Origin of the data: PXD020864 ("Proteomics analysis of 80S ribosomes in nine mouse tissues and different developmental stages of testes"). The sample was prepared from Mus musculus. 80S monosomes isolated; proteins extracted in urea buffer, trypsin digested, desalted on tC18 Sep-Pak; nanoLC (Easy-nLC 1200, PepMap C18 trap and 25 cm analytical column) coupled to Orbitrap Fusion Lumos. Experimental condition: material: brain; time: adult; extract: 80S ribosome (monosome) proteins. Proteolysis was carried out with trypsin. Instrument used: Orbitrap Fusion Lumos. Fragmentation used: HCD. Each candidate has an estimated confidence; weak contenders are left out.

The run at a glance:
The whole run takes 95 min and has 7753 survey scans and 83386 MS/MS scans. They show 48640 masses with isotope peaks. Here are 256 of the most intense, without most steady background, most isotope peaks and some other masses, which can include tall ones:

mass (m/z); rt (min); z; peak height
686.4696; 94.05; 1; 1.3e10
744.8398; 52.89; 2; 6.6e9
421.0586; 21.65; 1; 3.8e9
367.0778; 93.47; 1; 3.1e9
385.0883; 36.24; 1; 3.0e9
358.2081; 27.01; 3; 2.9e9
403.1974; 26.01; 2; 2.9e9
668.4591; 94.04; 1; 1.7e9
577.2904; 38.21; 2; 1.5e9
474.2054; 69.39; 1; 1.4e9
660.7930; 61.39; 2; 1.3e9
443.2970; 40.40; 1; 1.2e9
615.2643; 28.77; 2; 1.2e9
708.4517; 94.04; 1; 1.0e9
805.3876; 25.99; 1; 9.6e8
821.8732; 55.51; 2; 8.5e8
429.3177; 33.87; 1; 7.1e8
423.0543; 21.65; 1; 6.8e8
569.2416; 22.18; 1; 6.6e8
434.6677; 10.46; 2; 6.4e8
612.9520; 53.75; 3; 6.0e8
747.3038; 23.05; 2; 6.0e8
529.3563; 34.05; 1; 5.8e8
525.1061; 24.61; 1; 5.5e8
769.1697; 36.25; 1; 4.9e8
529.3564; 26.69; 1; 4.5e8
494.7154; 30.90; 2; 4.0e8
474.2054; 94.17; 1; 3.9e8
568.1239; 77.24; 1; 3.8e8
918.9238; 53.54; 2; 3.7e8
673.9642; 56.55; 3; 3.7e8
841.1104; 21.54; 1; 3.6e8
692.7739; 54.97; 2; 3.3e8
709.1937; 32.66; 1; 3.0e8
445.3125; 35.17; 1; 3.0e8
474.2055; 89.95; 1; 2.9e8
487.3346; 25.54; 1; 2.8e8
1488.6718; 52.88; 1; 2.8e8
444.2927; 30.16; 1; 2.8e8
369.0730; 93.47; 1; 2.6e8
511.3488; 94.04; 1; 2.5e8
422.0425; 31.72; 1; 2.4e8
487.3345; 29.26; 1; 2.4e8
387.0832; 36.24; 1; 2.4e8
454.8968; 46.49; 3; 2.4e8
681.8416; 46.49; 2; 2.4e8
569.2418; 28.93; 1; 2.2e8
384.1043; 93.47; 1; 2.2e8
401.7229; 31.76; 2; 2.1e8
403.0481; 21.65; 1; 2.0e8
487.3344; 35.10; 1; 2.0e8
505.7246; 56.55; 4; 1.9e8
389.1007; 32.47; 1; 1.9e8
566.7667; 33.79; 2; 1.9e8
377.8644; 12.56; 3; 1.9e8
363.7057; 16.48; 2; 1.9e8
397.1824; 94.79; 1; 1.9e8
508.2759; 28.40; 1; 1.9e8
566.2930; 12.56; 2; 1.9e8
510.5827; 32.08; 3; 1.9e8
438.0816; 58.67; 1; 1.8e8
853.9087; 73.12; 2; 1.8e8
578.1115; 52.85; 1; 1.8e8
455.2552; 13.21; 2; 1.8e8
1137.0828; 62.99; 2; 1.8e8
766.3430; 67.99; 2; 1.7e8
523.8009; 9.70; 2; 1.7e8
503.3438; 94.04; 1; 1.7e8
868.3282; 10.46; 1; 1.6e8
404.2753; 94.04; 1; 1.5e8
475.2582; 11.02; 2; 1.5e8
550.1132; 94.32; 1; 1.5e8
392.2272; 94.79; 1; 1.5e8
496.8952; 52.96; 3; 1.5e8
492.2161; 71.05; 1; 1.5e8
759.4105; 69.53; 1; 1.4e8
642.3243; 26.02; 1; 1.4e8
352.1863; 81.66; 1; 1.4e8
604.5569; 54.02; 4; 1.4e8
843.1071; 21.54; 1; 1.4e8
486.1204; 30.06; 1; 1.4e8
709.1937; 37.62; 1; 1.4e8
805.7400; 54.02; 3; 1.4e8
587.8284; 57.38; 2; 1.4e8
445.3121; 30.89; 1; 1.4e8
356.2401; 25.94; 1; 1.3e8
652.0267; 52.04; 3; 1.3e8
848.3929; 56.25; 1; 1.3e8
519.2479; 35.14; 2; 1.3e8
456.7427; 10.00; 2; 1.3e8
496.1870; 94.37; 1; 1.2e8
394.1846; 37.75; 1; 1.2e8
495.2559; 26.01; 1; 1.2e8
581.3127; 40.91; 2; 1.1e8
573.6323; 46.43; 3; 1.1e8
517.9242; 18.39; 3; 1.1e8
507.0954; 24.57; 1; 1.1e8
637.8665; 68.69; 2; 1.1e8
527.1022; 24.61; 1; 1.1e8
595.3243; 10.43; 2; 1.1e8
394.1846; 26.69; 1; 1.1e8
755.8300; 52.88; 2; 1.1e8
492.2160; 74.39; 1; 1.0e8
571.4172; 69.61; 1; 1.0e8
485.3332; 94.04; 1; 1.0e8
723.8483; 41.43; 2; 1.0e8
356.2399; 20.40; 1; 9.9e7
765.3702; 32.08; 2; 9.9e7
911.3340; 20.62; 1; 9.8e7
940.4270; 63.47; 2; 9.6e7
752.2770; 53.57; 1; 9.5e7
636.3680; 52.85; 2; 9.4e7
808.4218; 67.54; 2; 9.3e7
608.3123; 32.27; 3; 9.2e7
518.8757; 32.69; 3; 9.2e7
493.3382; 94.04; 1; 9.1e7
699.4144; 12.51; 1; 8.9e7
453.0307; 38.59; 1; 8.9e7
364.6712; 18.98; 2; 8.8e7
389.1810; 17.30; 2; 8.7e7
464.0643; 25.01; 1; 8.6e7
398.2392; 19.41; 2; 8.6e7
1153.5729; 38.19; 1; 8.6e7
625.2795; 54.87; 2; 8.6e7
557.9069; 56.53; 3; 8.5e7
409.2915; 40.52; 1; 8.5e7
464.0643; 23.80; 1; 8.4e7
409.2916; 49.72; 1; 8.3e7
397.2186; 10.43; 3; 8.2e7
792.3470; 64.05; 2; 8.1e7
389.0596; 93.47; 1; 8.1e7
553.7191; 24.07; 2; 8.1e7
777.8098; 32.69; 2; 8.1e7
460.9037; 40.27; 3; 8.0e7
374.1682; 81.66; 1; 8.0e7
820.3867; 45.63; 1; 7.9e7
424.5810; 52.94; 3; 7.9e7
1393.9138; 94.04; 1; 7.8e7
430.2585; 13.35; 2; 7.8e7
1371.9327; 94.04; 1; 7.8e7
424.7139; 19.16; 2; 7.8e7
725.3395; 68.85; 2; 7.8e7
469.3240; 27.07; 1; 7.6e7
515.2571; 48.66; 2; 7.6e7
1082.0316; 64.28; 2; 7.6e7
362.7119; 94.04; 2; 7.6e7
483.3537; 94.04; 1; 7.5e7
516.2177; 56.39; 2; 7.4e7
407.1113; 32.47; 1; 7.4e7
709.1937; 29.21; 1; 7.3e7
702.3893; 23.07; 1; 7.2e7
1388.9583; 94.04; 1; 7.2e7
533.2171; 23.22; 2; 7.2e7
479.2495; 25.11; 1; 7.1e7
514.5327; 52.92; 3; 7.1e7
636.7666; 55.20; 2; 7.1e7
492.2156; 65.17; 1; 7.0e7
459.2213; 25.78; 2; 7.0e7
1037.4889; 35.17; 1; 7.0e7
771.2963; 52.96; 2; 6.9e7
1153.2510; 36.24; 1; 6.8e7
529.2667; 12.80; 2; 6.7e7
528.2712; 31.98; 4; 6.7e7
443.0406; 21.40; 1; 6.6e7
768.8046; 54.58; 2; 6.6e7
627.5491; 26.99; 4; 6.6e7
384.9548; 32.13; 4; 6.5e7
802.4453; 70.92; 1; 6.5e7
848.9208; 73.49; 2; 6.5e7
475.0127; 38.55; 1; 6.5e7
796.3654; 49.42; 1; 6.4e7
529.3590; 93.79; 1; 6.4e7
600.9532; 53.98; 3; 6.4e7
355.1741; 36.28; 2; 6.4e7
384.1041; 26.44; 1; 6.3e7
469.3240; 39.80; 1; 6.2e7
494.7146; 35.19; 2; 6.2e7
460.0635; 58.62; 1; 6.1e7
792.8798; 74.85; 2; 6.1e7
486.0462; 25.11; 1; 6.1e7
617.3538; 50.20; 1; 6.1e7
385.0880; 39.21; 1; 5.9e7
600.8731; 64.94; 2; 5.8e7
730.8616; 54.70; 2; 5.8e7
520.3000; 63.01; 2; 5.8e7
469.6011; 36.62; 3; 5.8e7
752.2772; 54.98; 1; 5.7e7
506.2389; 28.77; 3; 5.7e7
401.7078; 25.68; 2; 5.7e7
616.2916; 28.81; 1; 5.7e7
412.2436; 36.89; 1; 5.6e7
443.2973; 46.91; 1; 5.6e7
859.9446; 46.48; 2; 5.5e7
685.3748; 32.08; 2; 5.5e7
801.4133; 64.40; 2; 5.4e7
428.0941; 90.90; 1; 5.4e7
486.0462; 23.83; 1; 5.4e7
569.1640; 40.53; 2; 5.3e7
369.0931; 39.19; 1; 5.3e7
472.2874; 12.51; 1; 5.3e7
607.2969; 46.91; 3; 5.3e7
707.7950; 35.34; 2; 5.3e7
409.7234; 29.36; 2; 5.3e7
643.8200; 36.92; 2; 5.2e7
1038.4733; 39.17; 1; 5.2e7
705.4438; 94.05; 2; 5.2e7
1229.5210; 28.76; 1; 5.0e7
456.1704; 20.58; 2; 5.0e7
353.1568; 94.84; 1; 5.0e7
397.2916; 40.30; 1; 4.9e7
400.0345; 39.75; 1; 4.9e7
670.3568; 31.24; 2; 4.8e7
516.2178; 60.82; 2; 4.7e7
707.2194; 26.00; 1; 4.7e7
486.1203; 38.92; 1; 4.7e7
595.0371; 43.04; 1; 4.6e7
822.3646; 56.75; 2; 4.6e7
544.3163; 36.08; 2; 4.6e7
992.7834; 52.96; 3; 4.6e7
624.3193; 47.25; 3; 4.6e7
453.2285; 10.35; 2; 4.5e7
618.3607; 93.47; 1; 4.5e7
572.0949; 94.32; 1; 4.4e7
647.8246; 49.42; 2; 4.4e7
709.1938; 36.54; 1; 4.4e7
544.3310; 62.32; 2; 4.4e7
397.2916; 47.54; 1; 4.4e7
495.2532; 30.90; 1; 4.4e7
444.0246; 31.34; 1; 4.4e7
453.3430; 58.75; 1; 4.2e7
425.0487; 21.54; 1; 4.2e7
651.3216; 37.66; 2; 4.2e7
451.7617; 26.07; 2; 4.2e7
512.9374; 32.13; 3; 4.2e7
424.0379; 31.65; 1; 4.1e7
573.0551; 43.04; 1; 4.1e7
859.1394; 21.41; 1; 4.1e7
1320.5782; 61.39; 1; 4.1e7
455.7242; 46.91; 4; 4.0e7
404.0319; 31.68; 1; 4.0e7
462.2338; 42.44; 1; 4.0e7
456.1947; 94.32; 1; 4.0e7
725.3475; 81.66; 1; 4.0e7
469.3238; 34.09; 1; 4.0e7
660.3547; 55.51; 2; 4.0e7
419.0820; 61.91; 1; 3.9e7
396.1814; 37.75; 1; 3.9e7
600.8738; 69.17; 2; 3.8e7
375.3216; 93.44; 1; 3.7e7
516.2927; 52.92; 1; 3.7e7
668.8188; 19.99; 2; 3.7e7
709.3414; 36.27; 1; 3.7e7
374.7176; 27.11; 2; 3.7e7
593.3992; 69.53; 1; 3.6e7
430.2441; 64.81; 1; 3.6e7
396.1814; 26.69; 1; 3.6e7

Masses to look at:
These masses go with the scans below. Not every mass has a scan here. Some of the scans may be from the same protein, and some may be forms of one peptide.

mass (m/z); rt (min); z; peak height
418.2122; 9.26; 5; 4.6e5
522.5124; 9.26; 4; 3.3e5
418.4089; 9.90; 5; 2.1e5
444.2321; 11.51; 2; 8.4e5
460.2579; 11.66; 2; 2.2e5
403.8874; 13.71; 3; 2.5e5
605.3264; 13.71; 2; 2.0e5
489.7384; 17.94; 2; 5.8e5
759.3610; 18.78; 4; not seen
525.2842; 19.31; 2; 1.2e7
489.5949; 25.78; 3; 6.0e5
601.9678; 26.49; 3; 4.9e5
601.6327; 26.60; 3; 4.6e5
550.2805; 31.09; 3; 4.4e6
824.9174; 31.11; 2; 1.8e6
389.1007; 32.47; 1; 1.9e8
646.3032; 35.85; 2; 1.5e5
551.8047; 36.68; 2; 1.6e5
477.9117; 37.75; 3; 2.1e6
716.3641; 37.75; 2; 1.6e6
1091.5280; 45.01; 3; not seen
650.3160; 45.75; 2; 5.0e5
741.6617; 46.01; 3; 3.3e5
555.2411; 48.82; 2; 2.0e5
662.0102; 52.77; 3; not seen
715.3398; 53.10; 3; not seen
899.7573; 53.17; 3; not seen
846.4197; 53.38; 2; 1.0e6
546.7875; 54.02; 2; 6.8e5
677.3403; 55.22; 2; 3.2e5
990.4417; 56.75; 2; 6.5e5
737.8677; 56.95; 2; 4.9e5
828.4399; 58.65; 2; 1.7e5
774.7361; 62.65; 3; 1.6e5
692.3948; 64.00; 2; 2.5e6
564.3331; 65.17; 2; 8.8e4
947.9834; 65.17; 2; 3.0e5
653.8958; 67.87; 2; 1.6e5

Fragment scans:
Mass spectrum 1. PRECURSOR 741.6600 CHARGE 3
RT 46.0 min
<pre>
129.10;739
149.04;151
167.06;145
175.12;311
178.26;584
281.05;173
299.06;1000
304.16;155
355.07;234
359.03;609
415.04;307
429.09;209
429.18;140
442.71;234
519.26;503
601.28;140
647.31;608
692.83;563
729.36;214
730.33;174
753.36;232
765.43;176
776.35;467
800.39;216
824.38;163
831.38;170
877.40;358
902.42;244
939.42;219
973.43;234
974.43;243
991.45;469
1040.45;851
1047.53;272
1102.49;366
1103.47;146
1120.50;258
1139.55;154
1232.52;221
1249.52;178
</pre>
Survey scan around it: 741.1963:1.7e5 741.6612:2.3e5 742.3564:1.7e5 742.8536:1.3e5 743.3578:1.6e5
Match: (+43.01)-MKPAMETAAEENTEQSQER
Est. probability: 0.35
Other candidates: MK(+43.01)PAMETAAEENTEQSQER, 0.20
Peak labels, taking the likeliest candidate:
| m/z | ion |
|---|---|
| 175.12 | y1 |
| 304.16 | y2 |
| 429.18 | internal PAME |
| 519.26 | y4 |
| 647.31 | y5 |
| 776.35 | y6 |
| 877.40 | y7 |
| 973.43 | y8-H2O |
| 974.43 | b9 |
| 991.45 | y8 |
| 1102.49 | y9-H2O |
| 1103.47 | b10 |
| 1120.50 | y9 |
| 1232.52 | b11 |
| 1249.52 | y10 |

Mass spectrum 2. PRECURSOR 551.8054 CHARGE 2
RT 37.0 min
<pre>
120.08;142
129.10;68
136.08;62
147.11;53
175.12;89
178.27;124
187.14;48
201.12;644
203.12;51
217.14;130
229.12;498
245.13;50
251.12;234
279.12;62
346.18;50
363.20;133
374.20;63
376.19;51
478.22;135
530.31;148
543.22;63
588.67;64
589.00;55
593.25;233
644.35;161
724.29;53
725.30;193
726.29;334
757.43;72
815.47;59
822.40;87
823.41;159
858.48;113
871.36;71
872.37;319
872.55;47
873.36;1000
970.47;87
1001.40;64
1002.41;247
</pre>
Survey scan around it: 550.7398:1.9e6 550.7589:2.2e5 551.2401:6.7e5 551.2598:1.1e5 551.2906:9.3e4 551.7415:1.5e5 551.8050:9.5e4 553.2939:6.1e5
Match: MLTINPSK(+43.01)R
Est. probability: 0.40
Peak labels:
| m/z | ion |
|---|---|
| 175.12 | y1 |
| 217.14 | a2 |
| 245.13 | b2 |
| 346.18 | b3 |
| 530.31 | y4 |
| 644.35 | y5 |
| 757.43 | y6 |
| 858.48 | y7 |

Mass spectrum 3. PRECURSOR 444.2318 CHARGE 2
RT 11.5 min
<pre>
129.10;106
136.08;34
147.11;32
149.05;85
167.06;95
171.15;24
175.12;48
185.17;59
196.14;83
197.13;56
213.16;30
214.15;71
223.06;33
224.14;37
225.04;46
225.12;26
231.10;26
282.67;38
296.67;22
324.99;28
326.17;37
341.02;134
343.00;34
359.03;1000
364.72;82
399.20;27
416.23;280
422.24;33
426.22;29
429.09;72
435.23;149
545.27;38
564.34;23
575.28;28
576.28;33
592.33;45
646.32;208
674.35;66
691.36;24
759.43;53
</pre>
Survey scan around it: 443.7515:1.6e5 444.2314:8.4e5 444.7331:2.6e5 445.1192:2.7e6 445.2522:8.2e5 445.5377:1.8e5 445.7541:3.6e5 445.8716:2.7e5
Match: QLTEPSGR
Est. probability: 0.99
Peak labels:
| m/z | ion |
|---|---|
| 175.12 | y1 |
| 214.15 | a2 |
| 224.14 | b2-H2O |
| 225.12 | b2-NH3 |
| 326.17 | b3-NH3 |
| 399.20 | y4-NH3 |
| 416.23 | y4 |
| 435.23 | parent-H2O^2 |
| 545.27 | y5 |
| 646.32 | y6 |

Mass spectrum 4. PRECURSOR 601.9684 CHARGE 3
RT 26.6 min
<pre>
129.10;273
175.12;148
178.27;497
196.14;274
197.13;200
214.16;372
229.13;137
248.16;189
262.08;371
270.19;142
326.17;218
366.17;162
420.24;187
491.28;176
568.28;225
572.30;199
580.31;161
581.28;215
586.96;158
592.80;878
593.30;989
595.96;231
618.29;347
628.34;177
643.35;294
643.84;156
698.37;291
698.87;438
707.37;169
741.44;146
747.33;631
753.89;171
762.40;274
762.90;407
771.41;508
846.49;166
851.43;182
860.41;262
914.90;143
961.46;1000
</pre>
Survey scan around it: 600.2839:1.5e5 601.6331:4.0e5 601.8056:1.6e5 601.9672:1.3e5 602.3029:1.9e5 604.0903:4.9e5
Match: TC(+57.02)QQTWEKLHAATTK via the M+1 peak
Est. probability: 0.99
Peak labels:
| m/z | ion |
|---|---|
| 129.10 | y1-H2O |
| 248.16 | y2 |
| 262.08 | b2 |
| 420.24 | y4 |
| 491.28 | y5 |
| 595.96 | parent-NH3^3 |
| 628.34 | y6 |
| 643.35 | y11^2 |
| 698.37 | y12-H2O^2 |
| 698.87 | y12-NH3^2 |
| 707.37 | y12^2 |
| 741.44 | y7 |
| 762.40 | y13-H2O^2 |
| 762.90 | y13-NH3^2 |
| 771.41 | y13^2 |
| 851.43 | y14^2 |

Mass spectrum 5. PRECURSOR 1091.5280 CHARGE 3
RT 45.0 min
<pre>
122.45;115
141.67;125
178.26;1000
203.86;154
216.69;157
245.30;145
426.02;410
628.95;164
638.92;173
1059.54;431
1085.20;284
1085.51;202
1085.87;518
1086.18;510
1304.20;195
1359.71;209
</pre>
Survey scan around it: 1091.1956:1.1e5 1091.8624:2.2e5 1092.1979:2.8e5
Match: none found

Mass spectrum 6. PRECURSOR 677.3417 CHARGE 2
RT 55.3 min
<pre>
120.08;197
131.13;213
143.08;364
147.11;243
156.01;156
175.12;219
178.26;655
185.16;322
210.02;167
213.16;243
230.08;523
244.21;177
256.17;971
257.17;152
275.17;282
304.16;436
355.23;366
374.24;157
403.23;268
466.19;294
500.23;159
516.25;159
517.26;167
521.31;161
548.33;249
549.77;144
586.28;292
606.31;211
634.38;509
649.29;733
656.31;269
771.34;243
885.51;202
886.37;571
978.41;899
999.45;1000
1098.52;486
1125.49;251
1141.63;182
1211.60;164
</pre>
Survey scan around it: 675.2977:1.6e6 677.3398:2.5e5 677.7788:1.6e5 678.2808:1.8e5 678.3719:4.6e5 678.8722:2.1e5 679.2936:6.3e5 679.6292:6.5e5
Match: (+43.01)-VLVLDDTNHER
Est. probability: 0.90
Peak labels:
| m/z | ion |
|---|---|
| 143.08 | b1 |
| 175.12 | y1 |
| 185.16 | internal LV-CO |
| 213.16 | internal LV |
| 256.17 | b2 |
| 304.16 | y2 |
| 355.23 | b3 |
| 500.23 | y8^2 |
| 549.77 | y9^2 |
| 606.31 | y10^2 |
| 656.31 | y5 |
| 771.34 | y6 |
| 886.37 | y7 |
| 999.45 | y8 |
| 1098.52 | y9 |
| 1211.60 | y10 |

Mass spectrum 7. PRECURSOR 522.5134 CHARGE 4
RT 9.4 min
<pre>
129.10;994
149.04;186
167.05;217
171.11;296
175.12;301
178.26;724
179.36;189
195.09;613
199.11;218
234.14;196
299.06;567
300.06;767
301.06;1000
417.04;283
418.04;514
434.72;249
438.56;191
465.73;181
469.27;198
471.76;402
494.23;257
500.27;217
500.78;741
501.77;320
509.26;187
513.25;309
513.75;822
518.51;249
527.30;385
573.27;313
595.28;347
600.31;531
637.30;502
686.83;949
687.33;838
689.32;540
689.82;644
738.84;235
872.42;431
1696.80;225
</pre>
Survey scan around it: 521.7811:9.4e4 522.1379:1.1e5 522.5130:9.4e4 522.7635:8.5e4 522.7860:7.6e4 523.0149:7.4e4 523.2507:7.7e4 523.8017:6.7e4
Match: KKEPQVSTTTHYNHMGTK
Est. probability: 0.90
Peak labels:
| m/z | ion |
|---|---|
| 129.10 | b2^2 |
| 494.23 | y8^2 |
| 500.27 | b9^2 |
| 573.27 | y5 |
| 595.28 | y10^2 |
| 687.33 | y6 |
| 689.32 | y12^2 |
| 689.82 | y12^2 13C |
| 738.84 | y13^2 |

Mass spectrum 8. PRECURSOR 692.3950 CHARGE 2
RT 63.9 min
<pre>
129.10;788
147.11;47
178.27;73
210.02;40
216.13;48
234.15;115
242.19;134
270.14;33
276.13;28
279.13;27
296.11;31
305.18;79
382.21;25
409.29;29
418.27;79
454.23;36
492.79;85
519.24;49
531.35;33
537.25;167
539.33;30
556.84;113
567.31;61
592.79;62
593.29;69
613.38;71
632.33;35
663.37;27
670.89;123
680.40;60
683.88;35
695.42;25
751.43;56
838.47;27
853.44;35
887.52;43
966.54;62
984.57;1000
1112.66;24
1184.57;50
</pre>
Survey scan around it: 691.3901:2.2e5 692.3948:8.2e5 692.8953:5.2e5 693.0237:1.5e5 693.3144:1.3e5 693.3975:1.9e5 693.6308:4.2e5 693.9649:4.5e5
Match: (+43.01)-DLKPENLLLASK
Est. probability: 0.85
Peak labels:
| m/z | ion |
|---|---|
| 129.10 | y1-H2O |
| 147.11 | y1 |
| 216.13 | y2-H2O |
| 234.15 | y2 |
| 242.19 | internal LK |
| 305.18 | y3 |
| 382.21 | b3-H2O |
| 418.27 | y4 |
| 454.23 | internal PENL |
| 492.79 | y9^2 |
| 531.35 | y5 |
| 556.84 | y10^2 |
| 567.31 | b10-NH3^2 |
| 613.38 | y11^2 |
| 680.40 | internal PENLLL |
| 683.88 | parent-NH3^2 |
| 853.44 | b7 |
| 887.52 | y8 |
| 966.54 | b8 |
| 984.57 | y9 |
| 1112.66 | y10 |

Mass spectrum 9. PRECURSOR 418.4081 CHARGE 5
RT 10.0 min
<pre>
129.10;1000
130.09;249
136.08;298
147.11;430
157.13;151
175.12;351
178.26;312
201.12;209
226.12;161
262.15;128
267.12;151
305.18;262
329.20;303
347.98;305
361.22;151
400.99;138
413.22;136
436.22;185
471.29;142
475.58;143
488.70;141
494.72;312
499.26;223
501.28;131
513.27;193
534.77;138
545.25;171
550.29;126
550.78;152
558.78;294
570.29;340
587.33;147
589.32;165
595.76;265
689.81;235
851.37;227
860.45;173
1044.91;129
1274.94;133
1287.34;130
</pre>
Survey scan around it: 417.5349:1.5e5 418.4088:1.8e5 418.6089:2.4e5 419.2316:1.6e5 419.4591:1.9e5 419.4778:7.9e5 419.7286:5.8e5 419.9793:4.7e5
Relative to scan 7, the neutral mass is about 0.98 Da heavier. The peaks in common include scan 7's b2^2. Moved by the same mass, divided by the ion's charge: scan 7's y8^2 to 494.72, y10^2 to 595.76, y12^2 to 689.81.
Match: KKEPQVSTTTHYN(+0.98)HMGTK
Est. probability: 0.95
Peak labels:
| m/z | ion |
|---|---|
| 129.10 | b2^2 |
| 130.09 | y1-NH3 |
| 136.08 | imm. Y |
| 147.11 | y1 |
| 226.12 | internal PQ |
| 305.18 | y3 |
| 413.22 | b11^3 |
| 436.22 | y4 |
| 494.72 | y8^2 |
| 513.27 | internal PQVST |
| 545.25 | y9^2 |
| 595.76 | y10^2 |
| 689.81 | y12^2 |
| 851.37 | y7 |

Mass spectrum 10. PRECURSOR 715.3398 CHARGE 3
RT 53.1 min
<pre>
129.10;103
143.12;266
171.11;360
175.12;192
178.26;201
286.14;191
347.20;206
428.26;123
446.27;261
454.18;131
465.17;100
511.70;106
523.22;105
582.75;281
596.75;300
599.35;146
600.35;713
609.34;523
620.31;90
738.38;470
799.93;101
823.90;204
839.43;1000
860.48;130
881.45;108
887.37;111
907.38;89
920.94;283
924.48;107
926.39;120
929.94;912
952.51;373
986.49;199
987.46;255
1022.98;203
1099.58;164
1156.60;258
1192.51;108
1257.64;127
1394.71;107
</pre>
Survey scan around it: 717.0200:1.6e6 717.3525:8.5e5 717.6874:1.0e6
Match: VADPDHDHTGFLTEYVATR
Est. probability: 0.99
Peak labels:
| m/z | ion |
|---|---|
| 143.12 | a2 |
| 171.11 | b2 |
| 175.12 | y1 |
| 286.14 | b3 |
| 347.20 | y3 |
| 428.26 | y4-H2O |
| 446.27 | y4 |
| 465.17 | internal DPDH |
| 523.22 | b10^2 |
| 596.75 | b11^2 |
| 609.34 | y5 |
| 738.38 | y6 |
| 823.90 | y14^2 |
| 839.43 | y7 |
| 887.37 | b8 |
| 920.94 | y16-H2O^2 |
| 929.94 | y16^2 |
| 952.51 | y8 |
| 987.46 | y17^2 |
| 1022.98 | y18^2 |
| 1099.58 | y9 |
| 1156.60 | y10 |
| 1192.51 | b11 |
| 1257.64 | y11 |
| 1394.71 | y12 |

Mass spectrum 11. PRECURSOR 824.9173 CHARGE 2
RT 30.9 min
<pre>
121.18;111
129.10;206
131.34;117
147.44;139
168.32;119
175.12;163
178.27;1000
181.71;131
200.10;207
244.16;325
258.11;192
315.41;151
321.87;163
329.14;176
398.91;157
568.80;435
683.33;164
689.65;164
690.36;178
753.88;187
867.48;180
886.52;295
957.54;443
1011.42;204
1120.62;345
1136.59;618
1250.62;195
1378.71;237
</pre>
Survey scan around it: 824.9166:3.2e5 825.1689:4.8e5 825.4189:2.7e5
Match: AAGAEEYAQQEVVKR
Est. probability: 0.99
Peak labels:
| m/z | ion |
|---|---|
| 175.12 | y1 |
| 200.10 | b3 |
| 258.11 | internal GAE |
| 329.14 | internal AGAE |
| 753.88 | y13^2 |
| 886.52 | y7 |
| 957.54 | y8 |
| 1120.62 | y9 |
| 1378.71 | y11 |

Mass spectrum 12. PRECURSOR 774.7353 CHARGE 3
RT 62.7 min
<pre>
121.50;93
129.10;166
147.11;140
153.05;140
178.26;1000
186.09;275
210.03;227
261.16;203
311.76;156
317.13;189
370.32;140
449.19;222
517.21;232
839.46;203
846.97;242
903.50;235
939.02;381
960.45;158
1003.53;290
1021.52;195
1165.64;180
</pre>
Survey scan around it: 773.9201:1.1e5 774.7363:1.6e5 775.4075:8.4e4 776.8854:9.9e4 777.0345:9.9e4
Match: (+43.01)-AAMEALQSQALHATSQQPLRK
Est. probability: 0.40
Peak labels:
| m/z | ion |
|---|---|
| 129.10 | y1-H2O |
| 147.11 | y1 |
| 186.09 | b2 |
| 317.13 | b3 |
| 517.21 | b5 |
| 903.50 | y16^2 |
| 939.02 | y17^2 |
| 1003.53 | y18^2 |
| 1165.64 | y10 |

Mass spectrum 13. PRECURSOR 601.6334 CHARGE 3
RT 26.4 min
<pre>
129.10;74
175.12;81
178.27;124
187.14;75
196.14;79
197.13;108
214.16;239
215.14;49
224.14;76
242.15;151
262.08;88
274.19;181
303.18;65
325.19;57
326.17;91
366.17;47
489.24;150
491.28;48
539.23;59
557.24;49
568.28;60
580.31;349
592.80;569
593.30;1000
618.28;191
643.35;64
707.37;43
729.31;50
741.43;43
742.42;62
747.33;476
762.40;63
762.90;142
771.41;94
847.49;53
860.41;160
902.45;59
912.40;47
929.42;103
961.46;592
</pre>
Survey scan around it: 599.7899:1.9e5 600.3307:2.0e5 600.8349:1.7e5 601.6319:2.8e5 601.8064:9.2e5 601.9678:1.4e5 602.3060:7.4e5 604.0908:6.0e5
Match: TC(+57.02)QQTWEKLHAATTK
Est. probability: 0.90
Peak labels:
| m/z | ion |
|---|---|
| 129.10 | y1-H2O |
| 262.08 | b2 |
| 491.28 | y5 |
| 643.35 | y11^2 |
| 707.37 | y12^2 |
| 741.43 | y7 |
| 762.40 | y13-H2O^2 |
| 762.90 | y13-NH3^2 |
| 771.41 | y13^2 |
Probable second peptide in the scan: QITIEEGEQR, 2+, precursor 601.80. Ions: y1 175.12, b2 242.15, y2 303.18, y4 489.24, y5 618.28, y6 747.33, y7 860.41, y8 961.46

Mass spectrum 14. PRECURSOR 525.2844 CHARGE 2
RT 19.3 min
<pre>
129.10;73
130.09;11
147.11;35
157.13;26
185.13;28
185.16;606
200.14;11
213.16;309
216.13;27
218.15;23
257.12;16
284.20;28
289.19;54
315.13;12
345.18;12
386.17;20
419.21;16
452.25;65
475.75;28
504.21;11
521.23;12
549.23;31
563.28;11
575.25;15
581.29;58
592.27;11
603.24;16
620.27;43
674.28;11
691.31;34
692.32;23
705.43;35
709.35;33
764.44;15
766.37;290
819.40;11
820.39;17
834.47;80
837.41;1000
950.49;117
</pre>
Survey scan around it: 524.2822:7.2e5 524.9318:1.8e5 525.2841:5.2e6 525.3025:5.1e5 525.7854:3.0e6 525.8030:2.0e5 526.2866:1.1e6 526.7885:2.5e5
Match: VLAGQEYAAK
Est. probability: 0.99
Peak labels:
| m/z | ion |
|---|---|
| 129.10 | y1-H2O |
| 130.09 | y1-NH3 |
| 147.11 | y1 |
| 157.13 | internal LA-CO |
| 185.13 | internal LA |
| 185.16 | a2 |
| 200.14 | y2-H2O |
| 213.16 | b2 |
| 218.15 | y2 |
| 257.12 | internal AGQ |
| 284.20 | b3 |
| 289.19 | y3 |
| 315.13 | internal GQE |
| 386.17 | internal AGQE |
| 419.21 | y8^2 |
| 452.25 | y4 |
| 475.75 | y9^2 |
| 563.28 | y5-H2O |
| 581.29 | y5 |
| 692.32 | y6-NH3 |
| 709.35 | y6 |
| 766.37 | y7 |
| 819.40 | y8-H2O |
| 820.39 | y8-NH3 |
| 837.41 | y8 |
| 950.49 | y9 |

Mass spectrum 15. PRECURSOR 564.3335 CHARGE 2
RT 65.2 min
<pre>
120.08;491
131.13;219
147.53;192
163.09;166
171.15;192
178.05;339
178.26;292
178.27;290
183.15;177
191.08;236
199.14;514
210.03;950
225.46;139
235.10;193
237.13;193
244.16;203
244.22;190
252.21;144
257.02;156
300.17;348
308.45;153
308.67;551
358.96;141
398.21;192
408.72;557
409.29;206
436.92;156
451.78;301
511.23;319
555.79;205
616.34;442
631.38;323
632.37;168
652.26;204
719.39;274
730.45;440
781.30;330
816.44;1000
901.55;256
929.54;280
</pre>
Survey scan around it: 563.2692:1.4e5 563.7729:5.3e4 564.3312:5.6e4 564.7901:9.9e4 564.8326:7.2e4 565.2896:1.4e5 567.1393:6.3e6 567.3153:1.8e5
Match: VVLPSLAC(+57.02)LR
Est. probability: 0.90
Peak labels:
| m/z | ion |
|---|---|
| 171.15 | a2 |
| 199.14 | b2 |
| 408.72 | y7^2 |
| 409.29 | b4 |
| 632.37 | y5 |
| 719.39 | y6 |
| 816.44 | y7 |
| 929.54 | y8 |

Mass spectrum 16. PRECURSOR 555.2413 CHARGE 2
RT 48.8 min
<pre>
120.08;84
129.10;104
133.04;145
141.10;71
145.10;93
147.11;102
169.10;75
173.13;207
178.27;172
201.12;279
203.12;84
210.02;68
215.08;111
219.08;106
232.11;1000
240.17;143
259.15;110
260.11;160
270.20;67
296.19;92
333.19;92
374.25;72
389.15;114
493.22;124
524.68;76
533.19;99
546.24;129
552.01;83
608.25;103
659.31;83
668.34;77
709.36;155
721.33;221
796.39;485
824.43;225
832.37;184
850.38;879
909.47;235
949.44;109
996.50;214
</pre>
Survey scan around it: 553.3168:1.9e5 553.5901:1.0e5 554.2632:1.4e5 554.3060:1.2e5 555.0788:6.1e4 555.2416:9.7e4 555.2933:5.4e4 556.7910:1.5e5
Match: C(+57.02)VELDC(+57.02)WK
Est. probability: 0.99
Peak labels:
| m/z | ion |
|---|---|
| 129.10 | y1-H2O |
| 133.04 | a1 |
| 147.11 | y1 |
| 232.11 | a2 |
| 260.11 | b2 |
| 333.19 | y2 |
| 389.15 | b3 |
| 493.22 | y3 |
| 546.24 | parent-H2O^2 |
| 608.25 | y4 |
| 721.33 | y5 |
| 832.37 | y6-H2O |
| 850.38 | y6 |
| 949.44 | y7 |

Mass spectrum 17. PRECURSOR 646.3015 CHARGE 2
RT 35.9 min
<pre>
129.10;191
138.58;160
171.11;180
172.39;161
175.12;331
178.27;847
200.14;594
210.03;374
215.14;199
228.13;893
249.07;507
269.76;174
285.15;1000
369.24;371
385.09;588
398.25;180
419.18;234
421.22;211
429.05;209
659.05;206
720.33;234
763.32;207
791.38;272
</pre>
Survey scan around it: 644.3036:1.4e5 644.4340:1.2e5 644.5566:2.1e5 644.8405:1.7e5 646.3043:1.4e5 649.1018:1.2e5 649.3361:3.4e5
Match: no peptide assigned

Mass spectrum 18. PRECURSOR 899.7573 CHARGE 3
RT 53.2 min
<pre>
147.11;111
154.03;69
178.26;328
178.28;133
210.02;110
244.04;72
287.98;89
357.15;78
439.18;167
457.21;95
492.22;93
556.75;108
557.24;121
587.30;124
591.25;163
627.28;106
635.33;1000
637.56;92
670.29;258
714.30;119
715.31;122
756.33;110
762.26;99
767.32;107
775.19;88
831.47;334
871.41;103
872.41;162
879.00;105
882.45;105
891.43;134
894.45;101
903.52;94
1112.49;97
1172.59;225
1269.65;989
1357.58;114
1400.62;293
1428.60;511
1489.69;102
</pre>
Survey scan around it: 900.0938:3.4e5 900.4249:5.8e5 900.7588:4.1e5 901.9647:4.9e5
Match: AGDGRPC(+57.02)PTAESASAPPEDPNVNFLK
Est. probability: 0.90
Peak labels:
| m/z | ion |
|---|---|
| 147.11 | y1 |
| 439.18 | internal PPED |
| 457.21 | b5 |
| 492.22 | b10^2 |
| 556.75 | b11^2 |
| 557.24 | b11^2 13C |
| 591.25 | b12-H2O^2 |
| 627.28 | b13-NH3^2 |
| 635.33 | y11^2 |
| 670.29 | b14-H2O^2 |
| 714.30 | b7 |
| 831.47 | y7 |
| 1112.49 | b11 |
| 1172.59 | y10 |
| 1269.65 | y11 |
| 1357.58 | b14 |
| 1400.62 | a15 |
| 1428.60 | b15 |

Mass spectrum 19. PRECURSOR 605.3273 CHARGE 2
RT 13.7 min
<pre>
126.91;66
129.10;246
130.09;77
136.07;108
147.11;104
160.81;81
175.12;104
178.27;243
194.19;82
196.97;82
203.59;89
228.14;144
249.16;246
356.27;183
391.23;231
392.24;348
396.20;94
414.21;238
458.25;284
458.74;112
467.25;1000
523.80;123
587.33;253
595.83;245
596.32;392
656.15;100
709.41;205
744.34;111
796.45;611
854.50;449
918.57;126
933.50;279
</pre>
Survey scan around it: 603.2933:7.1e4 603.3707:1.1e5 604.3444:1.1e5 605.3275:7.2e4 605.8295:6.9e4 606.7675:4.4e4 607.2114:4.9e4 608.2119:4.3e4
Match: YIHSANVLHR
Est. probability: 0.90
Peak labels:
| m/z | ion |
|---|---|
| 136.07 | imm. Y |
| 175.12 | y1 |
| 249.16 | a2 |
| 414.21 | b3 |
| 458.25 | y8-H2O^2 |
| 458.74 | y8-NH3^2 |
| 467.25 | y8^2 |
| 523.80 | y9^2 |
| 596.32 | parent-H2O^2 |
| 709.41 | y6 |
| 796.45 | y7 |
| 933.50 | y8 |

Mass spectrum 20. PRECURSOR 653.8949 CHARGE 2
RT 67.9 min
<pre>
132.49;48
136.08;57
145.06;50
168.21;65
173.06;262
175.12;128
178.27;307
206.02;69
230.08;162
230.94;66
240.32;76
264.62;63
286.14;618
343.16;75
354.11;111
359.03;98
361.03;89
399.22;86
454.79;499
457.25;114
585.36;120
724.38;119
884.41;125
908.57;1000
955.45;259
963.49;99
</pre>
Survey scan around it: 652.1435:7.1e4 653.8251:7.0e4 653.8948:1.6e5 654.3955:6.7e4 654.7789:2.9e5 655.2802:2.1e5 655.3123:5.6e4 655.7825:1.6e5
Match: (+43.01)-ELLPLIKPQGR
Est. probability: 0.90
Peak labels:
| m/z | ion |
|---|---|
| 145.06 | a1 |
| 173.06 | b1 |
| 175.12 | y1 |
| 286.14 | b2 |
| 399.22 | b3 |
| 454.79 | y8^2 |
| 457.25 | y4 |
| 585.36 | y5 |
| 908.57 | y8 |

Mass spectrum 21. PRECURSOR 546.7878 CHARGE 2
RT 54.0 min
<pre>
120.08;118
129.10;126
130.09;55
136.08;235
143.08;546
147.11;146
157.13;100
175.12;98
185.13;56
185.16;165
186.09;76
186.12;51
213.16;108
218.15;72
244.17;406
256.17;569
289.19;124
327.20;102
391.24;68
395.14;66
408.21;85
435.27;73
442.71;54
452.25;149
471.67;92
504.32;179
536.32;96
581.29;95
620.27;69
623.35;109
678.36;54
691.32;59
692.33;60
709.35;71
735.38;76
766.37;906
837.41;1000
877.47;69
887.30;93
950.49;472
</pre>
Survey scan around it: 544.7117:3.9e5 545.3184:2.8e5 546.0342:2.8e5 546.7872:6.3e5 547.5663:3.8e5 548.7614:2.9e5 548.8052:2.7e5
Relative to scan 14, the neutral mass is about 43.01 Da heavier. Recurring here: that scan's y2, y3, y4, y5, y6, y7, y8 and y9. Moved by the same mass: scan 14's b2 to 256.17, b3 to 327.20.
Match: (+43.01)-VLAGQEYAAK
Est. probability: 0.85
Peak labels:
| m/z | ion |
|---|---|
| 129.10 | y1-H2O |
| 130.09 | y1-NH3 |
| 136.08 | imm. Y |
| 143.08 | b1 |
| 147.11 | y1 |
| 157.13 | internal LA-CO |
| 185.13 | internal LA |
| 186.09 | internal GQ |
| 218.15 | y2 |
| 256.17 | b2 |
| 289.19 | y3 |
| 327.20 | b3 |
| 452.25 | y4 |
| 581.29 | y5 |
| 709.35 | y6 |
| 766.37 | y7 |
| 837.41 | y8 |
| 950.49 | y9 |

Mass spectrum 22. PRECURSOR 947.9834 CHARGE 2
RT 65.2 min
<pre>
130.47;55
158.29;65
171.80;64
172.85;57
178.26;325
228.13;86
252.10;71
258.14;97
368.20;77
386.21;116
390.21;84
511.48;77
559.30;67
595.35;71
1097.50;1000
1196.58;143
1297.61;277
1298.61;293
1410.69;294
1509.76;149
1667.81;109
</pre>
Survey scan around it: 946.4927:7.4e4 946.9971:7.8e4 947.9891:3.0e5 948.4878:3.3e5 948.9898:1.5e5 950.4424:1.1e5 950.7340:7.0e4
Match: VQSAVITVPAYFNDSQR
Est. probability: 0.90
Peak labels:
| m/z | ion |
|---|---|
| 228.13 | b2 |
| 258.14 | internal SAV |
| 368.20 | b4-H2O |
| 386.21 | b4 |
| 390.21 | y3 |
| 1097.50 | y9 |
| 1196.58 | y10 |
| 1297.61 | y11 |
| 1298.61 | y11 13C |
| 1410.69 | y12 |
| 1509.76 | y13 |
| 1667.81 | y15 |

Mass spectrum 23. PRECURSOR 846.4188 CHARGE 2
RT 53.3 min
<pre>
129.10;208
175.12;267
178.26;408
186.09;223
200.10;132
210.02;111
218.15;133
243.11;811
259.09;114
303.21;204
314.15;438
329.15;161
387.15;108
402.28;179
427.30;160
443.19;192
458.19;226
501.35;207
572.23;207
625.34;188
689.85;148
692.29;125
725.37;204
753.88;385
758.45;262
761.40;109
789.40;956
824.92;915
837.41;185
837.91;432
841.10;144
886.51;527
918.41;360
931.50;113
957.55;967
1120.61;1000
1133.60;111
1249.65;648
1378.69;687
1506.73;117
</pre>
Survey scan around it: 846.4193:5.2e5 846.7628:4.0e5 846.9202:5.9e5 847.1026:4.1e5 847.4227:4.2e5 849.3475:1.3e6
Against scan 11, the neutral mass is about 43.00 Da heavier. The peaks in common include that scan's y1, y7, y8, y9, y11 and y13^2. Shifted by that mass: that scan's b3 to 243.11.
Match: (+43.01)-AAGAEEYAQQEVVKR
Est. probability: 0.90
Peak labels:
| m/z | ion |
|---|---|
| 175.12 | y1 |
| 186.09 | b2 |
| 200.10 | internal AQ |
| 243.11 | b3 |
| 259.09 | internal EE |
| 303.21 | y2 |
| 314.15 | b4 |
| 329.15 | internal AGAE |
| 387.15 | internal GAEE |
| 402.28 | y3 |
| 443.19 | b5 |
| 501.35 | y4 |
| 572.23 | b6 |
| 625.34 | y10^2 |
| 689.85 | y11^2 |
| 725.37 | y12^2 |
| 753.88 | y13^2 |
| 758.45 | y6 |
| 789.40 | y14^2 |
| 837.41 | parent-H2O^2 |
| 837.91 | parent-NH3^2 |
| 886.51 | y7 |
| 957.55 | y8 |
| 1120.61 | y9 |
| 1249.65 | y10 |
| 1378.69 | y11 |

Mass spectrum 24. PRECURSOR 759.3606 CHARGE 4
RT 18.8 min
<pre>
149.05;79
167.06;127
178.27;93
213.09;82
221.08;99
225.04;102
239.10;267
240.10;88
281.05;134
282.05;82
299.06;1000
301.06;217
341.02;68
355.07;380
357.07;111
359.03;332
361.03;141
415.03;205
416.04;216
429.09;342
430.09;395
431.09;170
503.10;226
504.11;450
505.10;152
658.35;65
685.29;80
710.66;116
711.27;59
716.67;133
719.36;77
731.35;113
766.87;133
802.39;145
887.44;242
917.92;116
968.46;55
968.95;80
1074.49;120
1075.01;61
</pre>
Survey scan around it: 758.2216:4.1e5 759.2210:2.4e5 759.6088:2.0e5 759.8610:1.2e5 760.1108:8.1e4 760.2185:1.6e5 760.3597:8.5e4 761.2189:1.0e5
Match: KLSSSESPAPDTGSSAASGEADTSRPGTQQK
Est. probability: 0.90
Peak labels:
| m/z | ion |
|---|---|
| 658.35 | y6 |
| 716.67 | y22^3 |
| 719.36 | b7 |
| 731.35 | y14^2 |
| 766.87 | y15^2 |
| 802.39 | y16^2 |
| 887.44 | b9 |
| 917.92 | y19^2 |
| 968.46 | y20^2 |
| 968.95 | y20^2 13C |
| 1074.49 | y22^2 |

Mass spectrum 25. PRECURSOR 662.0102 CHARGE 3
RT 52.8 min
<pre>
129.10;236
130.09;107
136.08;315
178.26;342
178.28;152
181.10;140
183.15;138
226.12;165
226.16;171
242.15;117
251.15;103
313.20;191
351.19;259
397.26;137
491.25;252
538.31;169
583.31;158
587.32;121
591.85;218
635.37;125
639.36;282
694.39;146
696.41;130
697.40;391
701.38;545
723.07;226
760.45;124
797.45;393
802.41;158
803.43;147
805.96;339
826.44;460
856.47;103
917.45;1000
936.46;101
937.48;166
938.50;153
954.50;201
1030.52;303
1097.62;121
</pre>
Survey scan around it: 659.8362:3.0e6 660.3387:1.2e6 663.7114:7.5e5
Match: (+43.01)-LRPQTYDLQESNVHLK
Est. probability: 0.85
Peak labels:
| m/z | ion |
|---|---|
| 129.10 | a1 |
| 130.09 | y1-NH3 |
| 136.08 | imm. Y |
| 226.12 | internal PQ |
| 242.15 | internal LQ |
| 251.15 | internal HL |
| 313.20 | b2 |
| 397.26 | y3 |
| 538.31 | b4 |
| 639.36 | b5 |
| 697.40 | y6 |
| 802.41 | b6 |
| 826.44 | y7 |
| 917.45 | b7 |
| 937.48 | y8-NH3 |
| 954.50 | y8 |
| 1030.52 | b8 |

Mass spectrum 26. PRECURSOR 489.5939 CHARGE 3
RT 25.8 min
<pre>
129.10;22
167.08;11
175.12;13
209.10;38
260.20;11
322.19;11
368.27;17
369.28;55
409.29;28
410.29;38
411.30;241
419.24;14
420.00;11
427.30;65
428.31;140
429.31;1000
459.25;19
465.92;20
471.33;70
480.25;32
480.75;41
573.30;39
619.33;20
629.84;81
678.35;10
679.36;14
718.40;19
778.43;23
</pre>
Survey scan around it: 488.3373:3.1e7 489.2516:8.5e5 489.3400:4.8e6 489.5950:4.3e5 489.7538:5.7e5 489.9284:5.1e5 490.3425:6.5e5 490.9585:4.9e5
Match: AHLLDNTERLER
Est. probability: 0.90
Peak labels:
| m/z | ion |
|---|---|
| 175.12 | y1 |
| 209.10 | b2 |
| 322.19 | b3 |
| 459.25 | y7^2 |
| 465.92 | y11^3 |
| 573.30 | y9^2 |
| 629.84 | y10^2 |

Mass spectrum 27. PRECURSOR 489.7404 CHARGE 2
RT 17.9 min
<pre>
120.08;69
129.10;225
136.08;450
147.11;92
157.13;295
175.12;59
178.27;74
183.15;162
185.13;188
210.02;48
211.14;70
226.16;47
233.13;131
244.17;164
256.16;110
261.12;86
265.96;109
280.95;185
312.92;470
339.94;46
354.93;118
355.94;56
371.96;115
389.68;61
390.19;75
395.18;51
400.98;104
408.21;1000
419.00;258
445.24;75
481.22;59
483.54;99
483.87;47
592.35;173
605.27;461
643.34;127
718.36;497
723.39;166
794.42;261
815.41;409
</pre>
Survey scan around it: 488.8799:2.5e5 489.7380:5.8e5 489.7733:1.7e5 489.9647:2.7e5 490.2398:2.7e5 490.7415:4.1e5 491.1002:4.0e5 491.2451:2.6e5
Match: YPIC(+57.02)NSPK
Est. probability: 0.99
Peak labels:
| m/z | ion |
|---|---|
| 129.10 | y1-H2O |
| 136.08 | imm. Y |
| 147.11 | y1 |
| 183.15 | internal PI-CO |
| 211.14 | internal PI |
| 226.16 | y2-H2O |
| 233.13 | a2 |
| 244.17 | y2 |
| 261.12 | b2 |
| 408.21 | y7^2 |
| 445.24 | y4 |
| 481.22 | parent-NH3^2 |
| 605.27 | y5 |
| 718.36 | y6 |
| 815.41 | y7 |
Probable second peptide in the scan: ALAMGYKPK, 2+, precursor 489.77. Ions: b2 185.13, b3 256.16, y5 592.35, y6 723.39, y7 794.42

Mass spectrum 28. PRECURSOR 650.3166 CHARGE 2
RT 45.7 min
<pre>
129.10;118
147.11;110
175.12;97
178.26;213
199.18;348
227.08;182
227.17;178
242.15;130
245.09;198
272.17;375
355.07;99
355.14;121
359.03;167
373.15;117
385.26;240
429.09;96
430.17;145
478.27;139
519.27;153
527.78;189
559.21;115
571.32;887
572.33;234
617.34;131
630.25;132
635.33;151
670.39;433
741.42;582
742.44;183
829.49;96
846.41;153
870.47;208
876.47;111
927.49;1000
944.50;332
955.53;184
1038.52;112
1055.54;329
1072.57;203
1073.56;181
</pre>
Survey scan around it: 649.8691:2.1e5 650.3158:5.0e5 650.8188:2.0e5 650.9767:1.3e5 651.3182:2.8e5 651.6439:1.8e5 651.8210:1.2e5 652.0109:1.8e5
Match: (+43.01)-GGSQGEAVGELPR
Est. probability: 0.90
Peak labels:
| m/z | ion |
|---|---|
| 175.12 | y1 |
| 227.08 | b3-H2O |
| 245.09 | b3 |
| 272.17 | y2 |
| 355.14 | b4-H2O |
| 373.15 | b4 |
| 385.26 | y3 |
| 430.17 | b5 |
| 519.27 | y10-H2O^2 |
| 559.21 | b6 |
| 571.32 | y5 |
| 630.25 | b7 |
| 670.39 | y6 |
| 741.42 | y7 |
| 870.47 | y8 |
| 927.49 | y9 |
| 1038.52 | y10-NH3 |
| 1055.54 | y10 |

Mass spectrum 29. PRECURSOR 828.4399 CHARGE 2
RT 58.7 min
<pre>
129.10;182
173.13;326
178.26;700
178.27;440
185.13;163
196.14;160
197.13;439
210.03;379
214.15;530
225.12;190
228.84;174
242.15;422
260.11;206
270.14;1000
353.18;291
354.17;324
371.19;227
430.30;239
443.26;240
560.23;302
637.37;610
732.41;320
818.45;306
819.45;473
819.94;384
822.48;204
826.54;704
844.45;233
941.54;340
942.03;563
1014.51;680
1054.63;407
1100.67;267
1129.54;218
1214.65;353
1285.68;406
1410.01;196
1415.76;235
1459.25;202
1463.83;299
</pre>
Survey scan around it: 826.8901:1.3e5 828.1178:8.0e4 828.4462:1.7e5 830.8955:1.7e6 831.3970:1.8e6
Match: QIEAC(+57.02)GGNPSLVALVK
Est. probability: 0.90
Peak labels:
| m/z | ion |
|---|---|
| 129.10 | y1-H2O |
| 214.15 | a2 |
| 225.12 | b2-NH3 |
| 242.15 | b2 |
| 353.18 | b3-H2O |
| 354.17 | b3-NH3 |
| 371.19 | b3 |
| 430.30 | y4 |
| 819.94 | parent-NH3^2 |
| 826.54 | y8 |
| 1054.63 | y11 |
| 1214.65 | y12 |
| 1285.68 | y13 |

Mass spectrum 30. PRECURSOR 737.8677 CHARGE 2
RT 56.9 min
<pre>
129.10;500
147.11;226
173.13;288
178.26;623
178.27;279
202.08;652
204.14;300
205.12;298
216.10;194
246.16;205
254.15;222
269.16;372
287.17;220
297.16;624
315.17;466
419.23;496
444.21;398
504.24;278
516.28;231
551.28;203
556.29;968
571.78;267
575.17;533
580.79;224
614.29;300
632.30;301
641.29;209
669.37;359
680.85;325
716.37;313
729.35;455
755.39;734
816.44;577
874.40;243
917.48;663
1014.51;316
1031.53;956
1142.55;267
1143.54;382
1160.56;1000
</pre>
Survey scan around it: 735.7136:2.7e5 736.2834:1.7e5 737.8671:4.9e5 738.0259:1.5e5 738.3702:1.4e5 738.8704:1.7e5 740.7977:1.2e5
Match: (+43.01)-ASLENTFIHNTGK
Est. probability: 0.90
Peak labels:
| m/z | ion |
|---|---|
| 129.10 | y1-H2O |
| 147.11 | y1 |
| 202.08 | b2 |
| 204.14 | y2 |
| 216.10 | internal NT |
| 287.17 | a3 |
| 297.16 | b3-H2O |
| 315.17 | b3 |
| 419.23 | y4 |
| 444.21 | b4 |
| 516.28 | y9^2 |
| 556.29 | y5 |
| 571.78 | y10-H2O^2 |
| 580.79 | y10^2 |
| 641.29 | b6-H2O |
| 669.37 | y6 |
| 680.85 | y12^2 |
| 729.35 | parent-NH3^2 |
| 816.44 | y7 |
| 917.48 | y8 |
| 1014.51 | y9-NH3 |
| 1031.53 | y9 |
| 1142.55 | y10-H2O |
| 1143.54 | y10-NH3 |
| 1160.56 | y10 |

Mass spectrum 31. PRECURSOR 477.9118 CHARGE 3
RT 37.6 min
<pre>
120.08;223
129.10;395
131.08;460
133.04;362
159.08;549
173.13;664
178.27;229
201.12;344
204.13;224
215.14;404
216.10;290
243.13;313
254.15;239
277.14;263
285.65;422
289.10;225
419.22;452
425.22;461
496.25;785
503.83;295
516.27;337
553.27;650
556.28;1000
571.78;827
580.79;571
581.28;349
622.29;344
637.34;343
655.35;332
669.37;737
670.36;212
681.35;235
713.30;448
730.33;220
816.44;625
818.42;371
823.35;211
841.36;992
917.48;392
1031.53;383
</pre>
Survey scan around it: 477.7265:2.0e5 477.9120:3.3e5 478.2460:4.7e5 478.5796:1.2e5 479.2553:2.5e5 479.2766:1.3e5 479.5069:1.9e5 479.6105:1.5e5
Compared with scan 30, the neutral mass is about 43.01 Da lighter. Recurring here: that scan's y4, y5, y6, y7, y8, y9, y9^2 and y10^2. Moved by the same mass: that scan's b2 to 159.08.
Match: ASLENTFIHNTGK
Est. probability: 0.99
Peak labels:
| m/z | ion |
|---|---|
| 120.08 | imm. F |
| 129.10 | y1-H2O |
| 131.08 | a2 |
| 159.08 | b2 |
| 173.13 | internal SL-CO |
| 201.12 | internal SL |
| 204.13 | y2 |
| 215.14 | internal LE-CO |
| 216.10 | internal NT |
| 243.13 | internal LE |
| 254.15 | b3-H2O |
| 419.22 | y4 |
| 516.27 | y9^2 |
| 556.28 | y5 |
| 571.78 | y10-H2O^2 |
| 580.79 | y10^2 |
| 637.34 | y11^2 |
| 669.37 | y6 |
| 816.44 | y7 |
| 917.48 | y8 |
| 1031.53 | y9 |

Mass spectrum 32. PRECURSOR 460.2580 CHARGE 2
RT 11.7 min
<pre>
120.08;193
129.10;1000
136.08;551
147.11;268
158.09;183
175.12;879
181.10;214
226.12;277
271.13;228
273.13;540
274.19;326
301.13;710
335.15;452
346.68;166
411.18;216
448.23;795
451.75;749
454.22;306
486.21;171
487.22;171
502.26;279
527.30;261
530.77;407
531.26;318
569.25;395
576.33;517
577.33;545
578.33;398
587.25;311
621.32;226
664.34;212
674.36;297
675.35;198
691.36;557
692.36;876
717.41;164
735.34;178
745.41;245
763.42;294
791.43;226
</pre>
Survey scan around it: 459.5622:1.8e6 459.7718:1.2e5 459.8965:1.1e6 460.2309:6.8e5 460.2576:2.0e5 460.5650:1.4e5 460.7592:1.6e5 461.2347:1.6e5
Match: RVAEAFAR
Est. probability: 0.99
Peak labels:
| m/z | ion |
|---|---|
| 120.08 | imm. F |
| 158.09 | y1-NH3 |
| 175.12 | y1 |
| 451.75 | parent-NH3^2 |
| 527.30 | b5 |
| 664.34 | y6 |
| 674.36 | b6 |
| 717.41 | a7 |
| 745.41 | b7 |
| 763.42 | y7 |
Probable second peptide in the scan: HYQGTVDKLC(+57.02)R, 3+, precursor 459.56. Ions: b2 301.13, y2 335.15, y3 448.23, b4 486.21, y4 576.33, y5 691.36

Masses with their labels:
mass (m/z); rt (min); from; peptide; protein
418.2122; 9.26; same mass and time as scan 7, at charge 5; KKEPQVSTTTHYNHMGTK; Ptprz1
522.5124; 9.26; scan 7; KKEPQVSTTTHYNHMGTK; Ptprz1
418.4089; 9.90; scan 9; KKEPQVSTTTHYN(+0.98)HMGTK; Ptprz1
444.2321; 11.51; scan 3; QLTEPSGR; C2cd2l
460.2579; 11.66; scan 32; RVAEAFAR; Gpd1l
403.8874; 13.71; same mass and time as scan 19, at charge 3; YIHSANVLHR; Mapk1 (or a close relative)
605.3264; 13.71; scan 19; YIHSANVLHR; Mapk1 (or a close relative)
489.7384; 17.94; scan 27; YPIC(+57.02)NSPK; Ptprz1
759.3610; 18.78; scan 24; KLSSSESPAPDTGSSAASGEADTSRPGTQQK; Kif21a
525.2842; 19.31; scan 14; VLAGQEYAAK; Camk2a
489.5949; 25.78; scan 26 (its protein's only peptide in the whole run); AHLLDNTERLER; Vti1a (rests on one peptide)
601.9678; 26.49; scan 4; TC(+57.02)QQTWEKLHAATTK via the M+1 peak; Atp6v1c1
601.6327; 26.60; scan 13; TC(+57.02)QQTWEKLHAATTK; Atp6v1c1
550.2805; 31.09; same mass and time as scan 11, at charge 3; AAGAEEYAQQEVVKR; Cnp
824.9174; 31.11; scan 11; AAGAEEYAQQEVVKR; Cnp
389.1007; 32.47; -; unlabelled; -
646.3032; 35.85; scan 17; unlabelled; -
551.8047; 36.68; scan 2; MLTINPSK(+43.01)R (only a guess); Camk2a, if the peptide is right
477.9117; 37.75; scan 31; ASLENTFIHNTGK; Ptprz1
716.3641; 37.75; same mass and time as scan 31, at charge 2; ASLENTFIHNTGK; Ptprz1
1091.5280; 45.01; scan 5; unlabelled; -
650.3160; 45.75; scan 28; (+43.01)-GGSQGEAVGELPR; Cnp
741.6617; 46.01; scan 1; (+43.01)-MKPAMETAAEENTEQSQER (only a guess); Gpm6b, if the peptide is right
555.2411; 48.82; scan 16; C(+57.02)VELDC(+57.02)WK; Plcb1 (or a close relative)
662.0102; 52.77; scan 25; (+43.01)-LRPQTYDLQESNVHLK; Septin8
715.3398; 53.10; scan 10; VADPDHDHTGFLTEYVATR; Mapk1
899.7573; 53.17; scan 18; AGDGRPC(+57.02)PTAESASAPPEDPNVNFLK; Sqstm1
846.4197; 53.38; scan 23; (+43.01)-AAGAEEYAQQEVVKR; Cnp
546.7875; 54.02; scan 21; (+43.01)-VLAGQEYAAK; Camk2a
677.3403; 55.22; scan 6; (+43.01)-VLVLDDTNHER; Cnp
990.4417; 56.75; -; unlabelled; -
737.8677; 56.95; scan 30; (+43.01)-ASLENTFIHNTGK; Ptprz1
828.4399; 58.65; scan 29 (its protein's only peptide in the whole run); QIEAC(+57.02)GGNPSLVALVK; Ggps1 (rests on one peptide)
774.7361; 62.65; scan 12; (+43.01)-AAMEALQSQALHATSQQPLRK (only a guess); Septin8, if the peptide is right
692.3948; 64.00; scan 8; (+43.01)-DLKPENLLLASK; Camk2a (or a close relative)
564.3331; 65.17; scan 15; VVLPSLAC(+57.02)LR; Plcb1
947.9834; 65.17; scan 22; VQSAVITVPAYFNDSQR; Hspa2
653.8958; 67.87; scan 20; (+43.01)-ELLPLIKPQGR; Cbr1

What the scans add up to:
- Scans 6, 11, 23 and 28: 3 peptides of 2',3'-cyclic-nucleotide 3'-phosphodiesterase (Cnp, P16330). These scans cover residues 117-127, 261-275 and 356-368 of its 420 residues.
- Scans 7, 9, 27, 30 and 31: 3 peptides of Receptor-type tyrosine-protein phosphatase zeta (Ptprz1, B9EKR1). These scans cover residues 53-60, 88-100 and 456-473 of its 2312 residues.
- Scans 8, 14 and 21: 2 peptides of Calcium/calmodulin-dependent protein kinase type II subunit alpha (Camk2a, P11798). These scans cover residues 33-42 and 135-146 of its 478 residues. 1 of the peptides could also come from a close relative. Scan 2 may belong here too.
- Scans 10 and 19: 2 peptides of Mitogen-activated protein kinase 1 (Mapk1, P63085). These scans cover residues 137-146 and 171-189 of its 358 residues. 1 of the peptides could also come from a close relative.
- Scans 15 and 16: 2 peptides of 1-phosphatidylinositol 4,5-bisphosphate phosphodiesterase beta-1 (Plcb1, Q9Z1B3). These scans cover residues 359-366 and 737-746 of its 1216 residues. 1 of the peptides could also come from a close relative.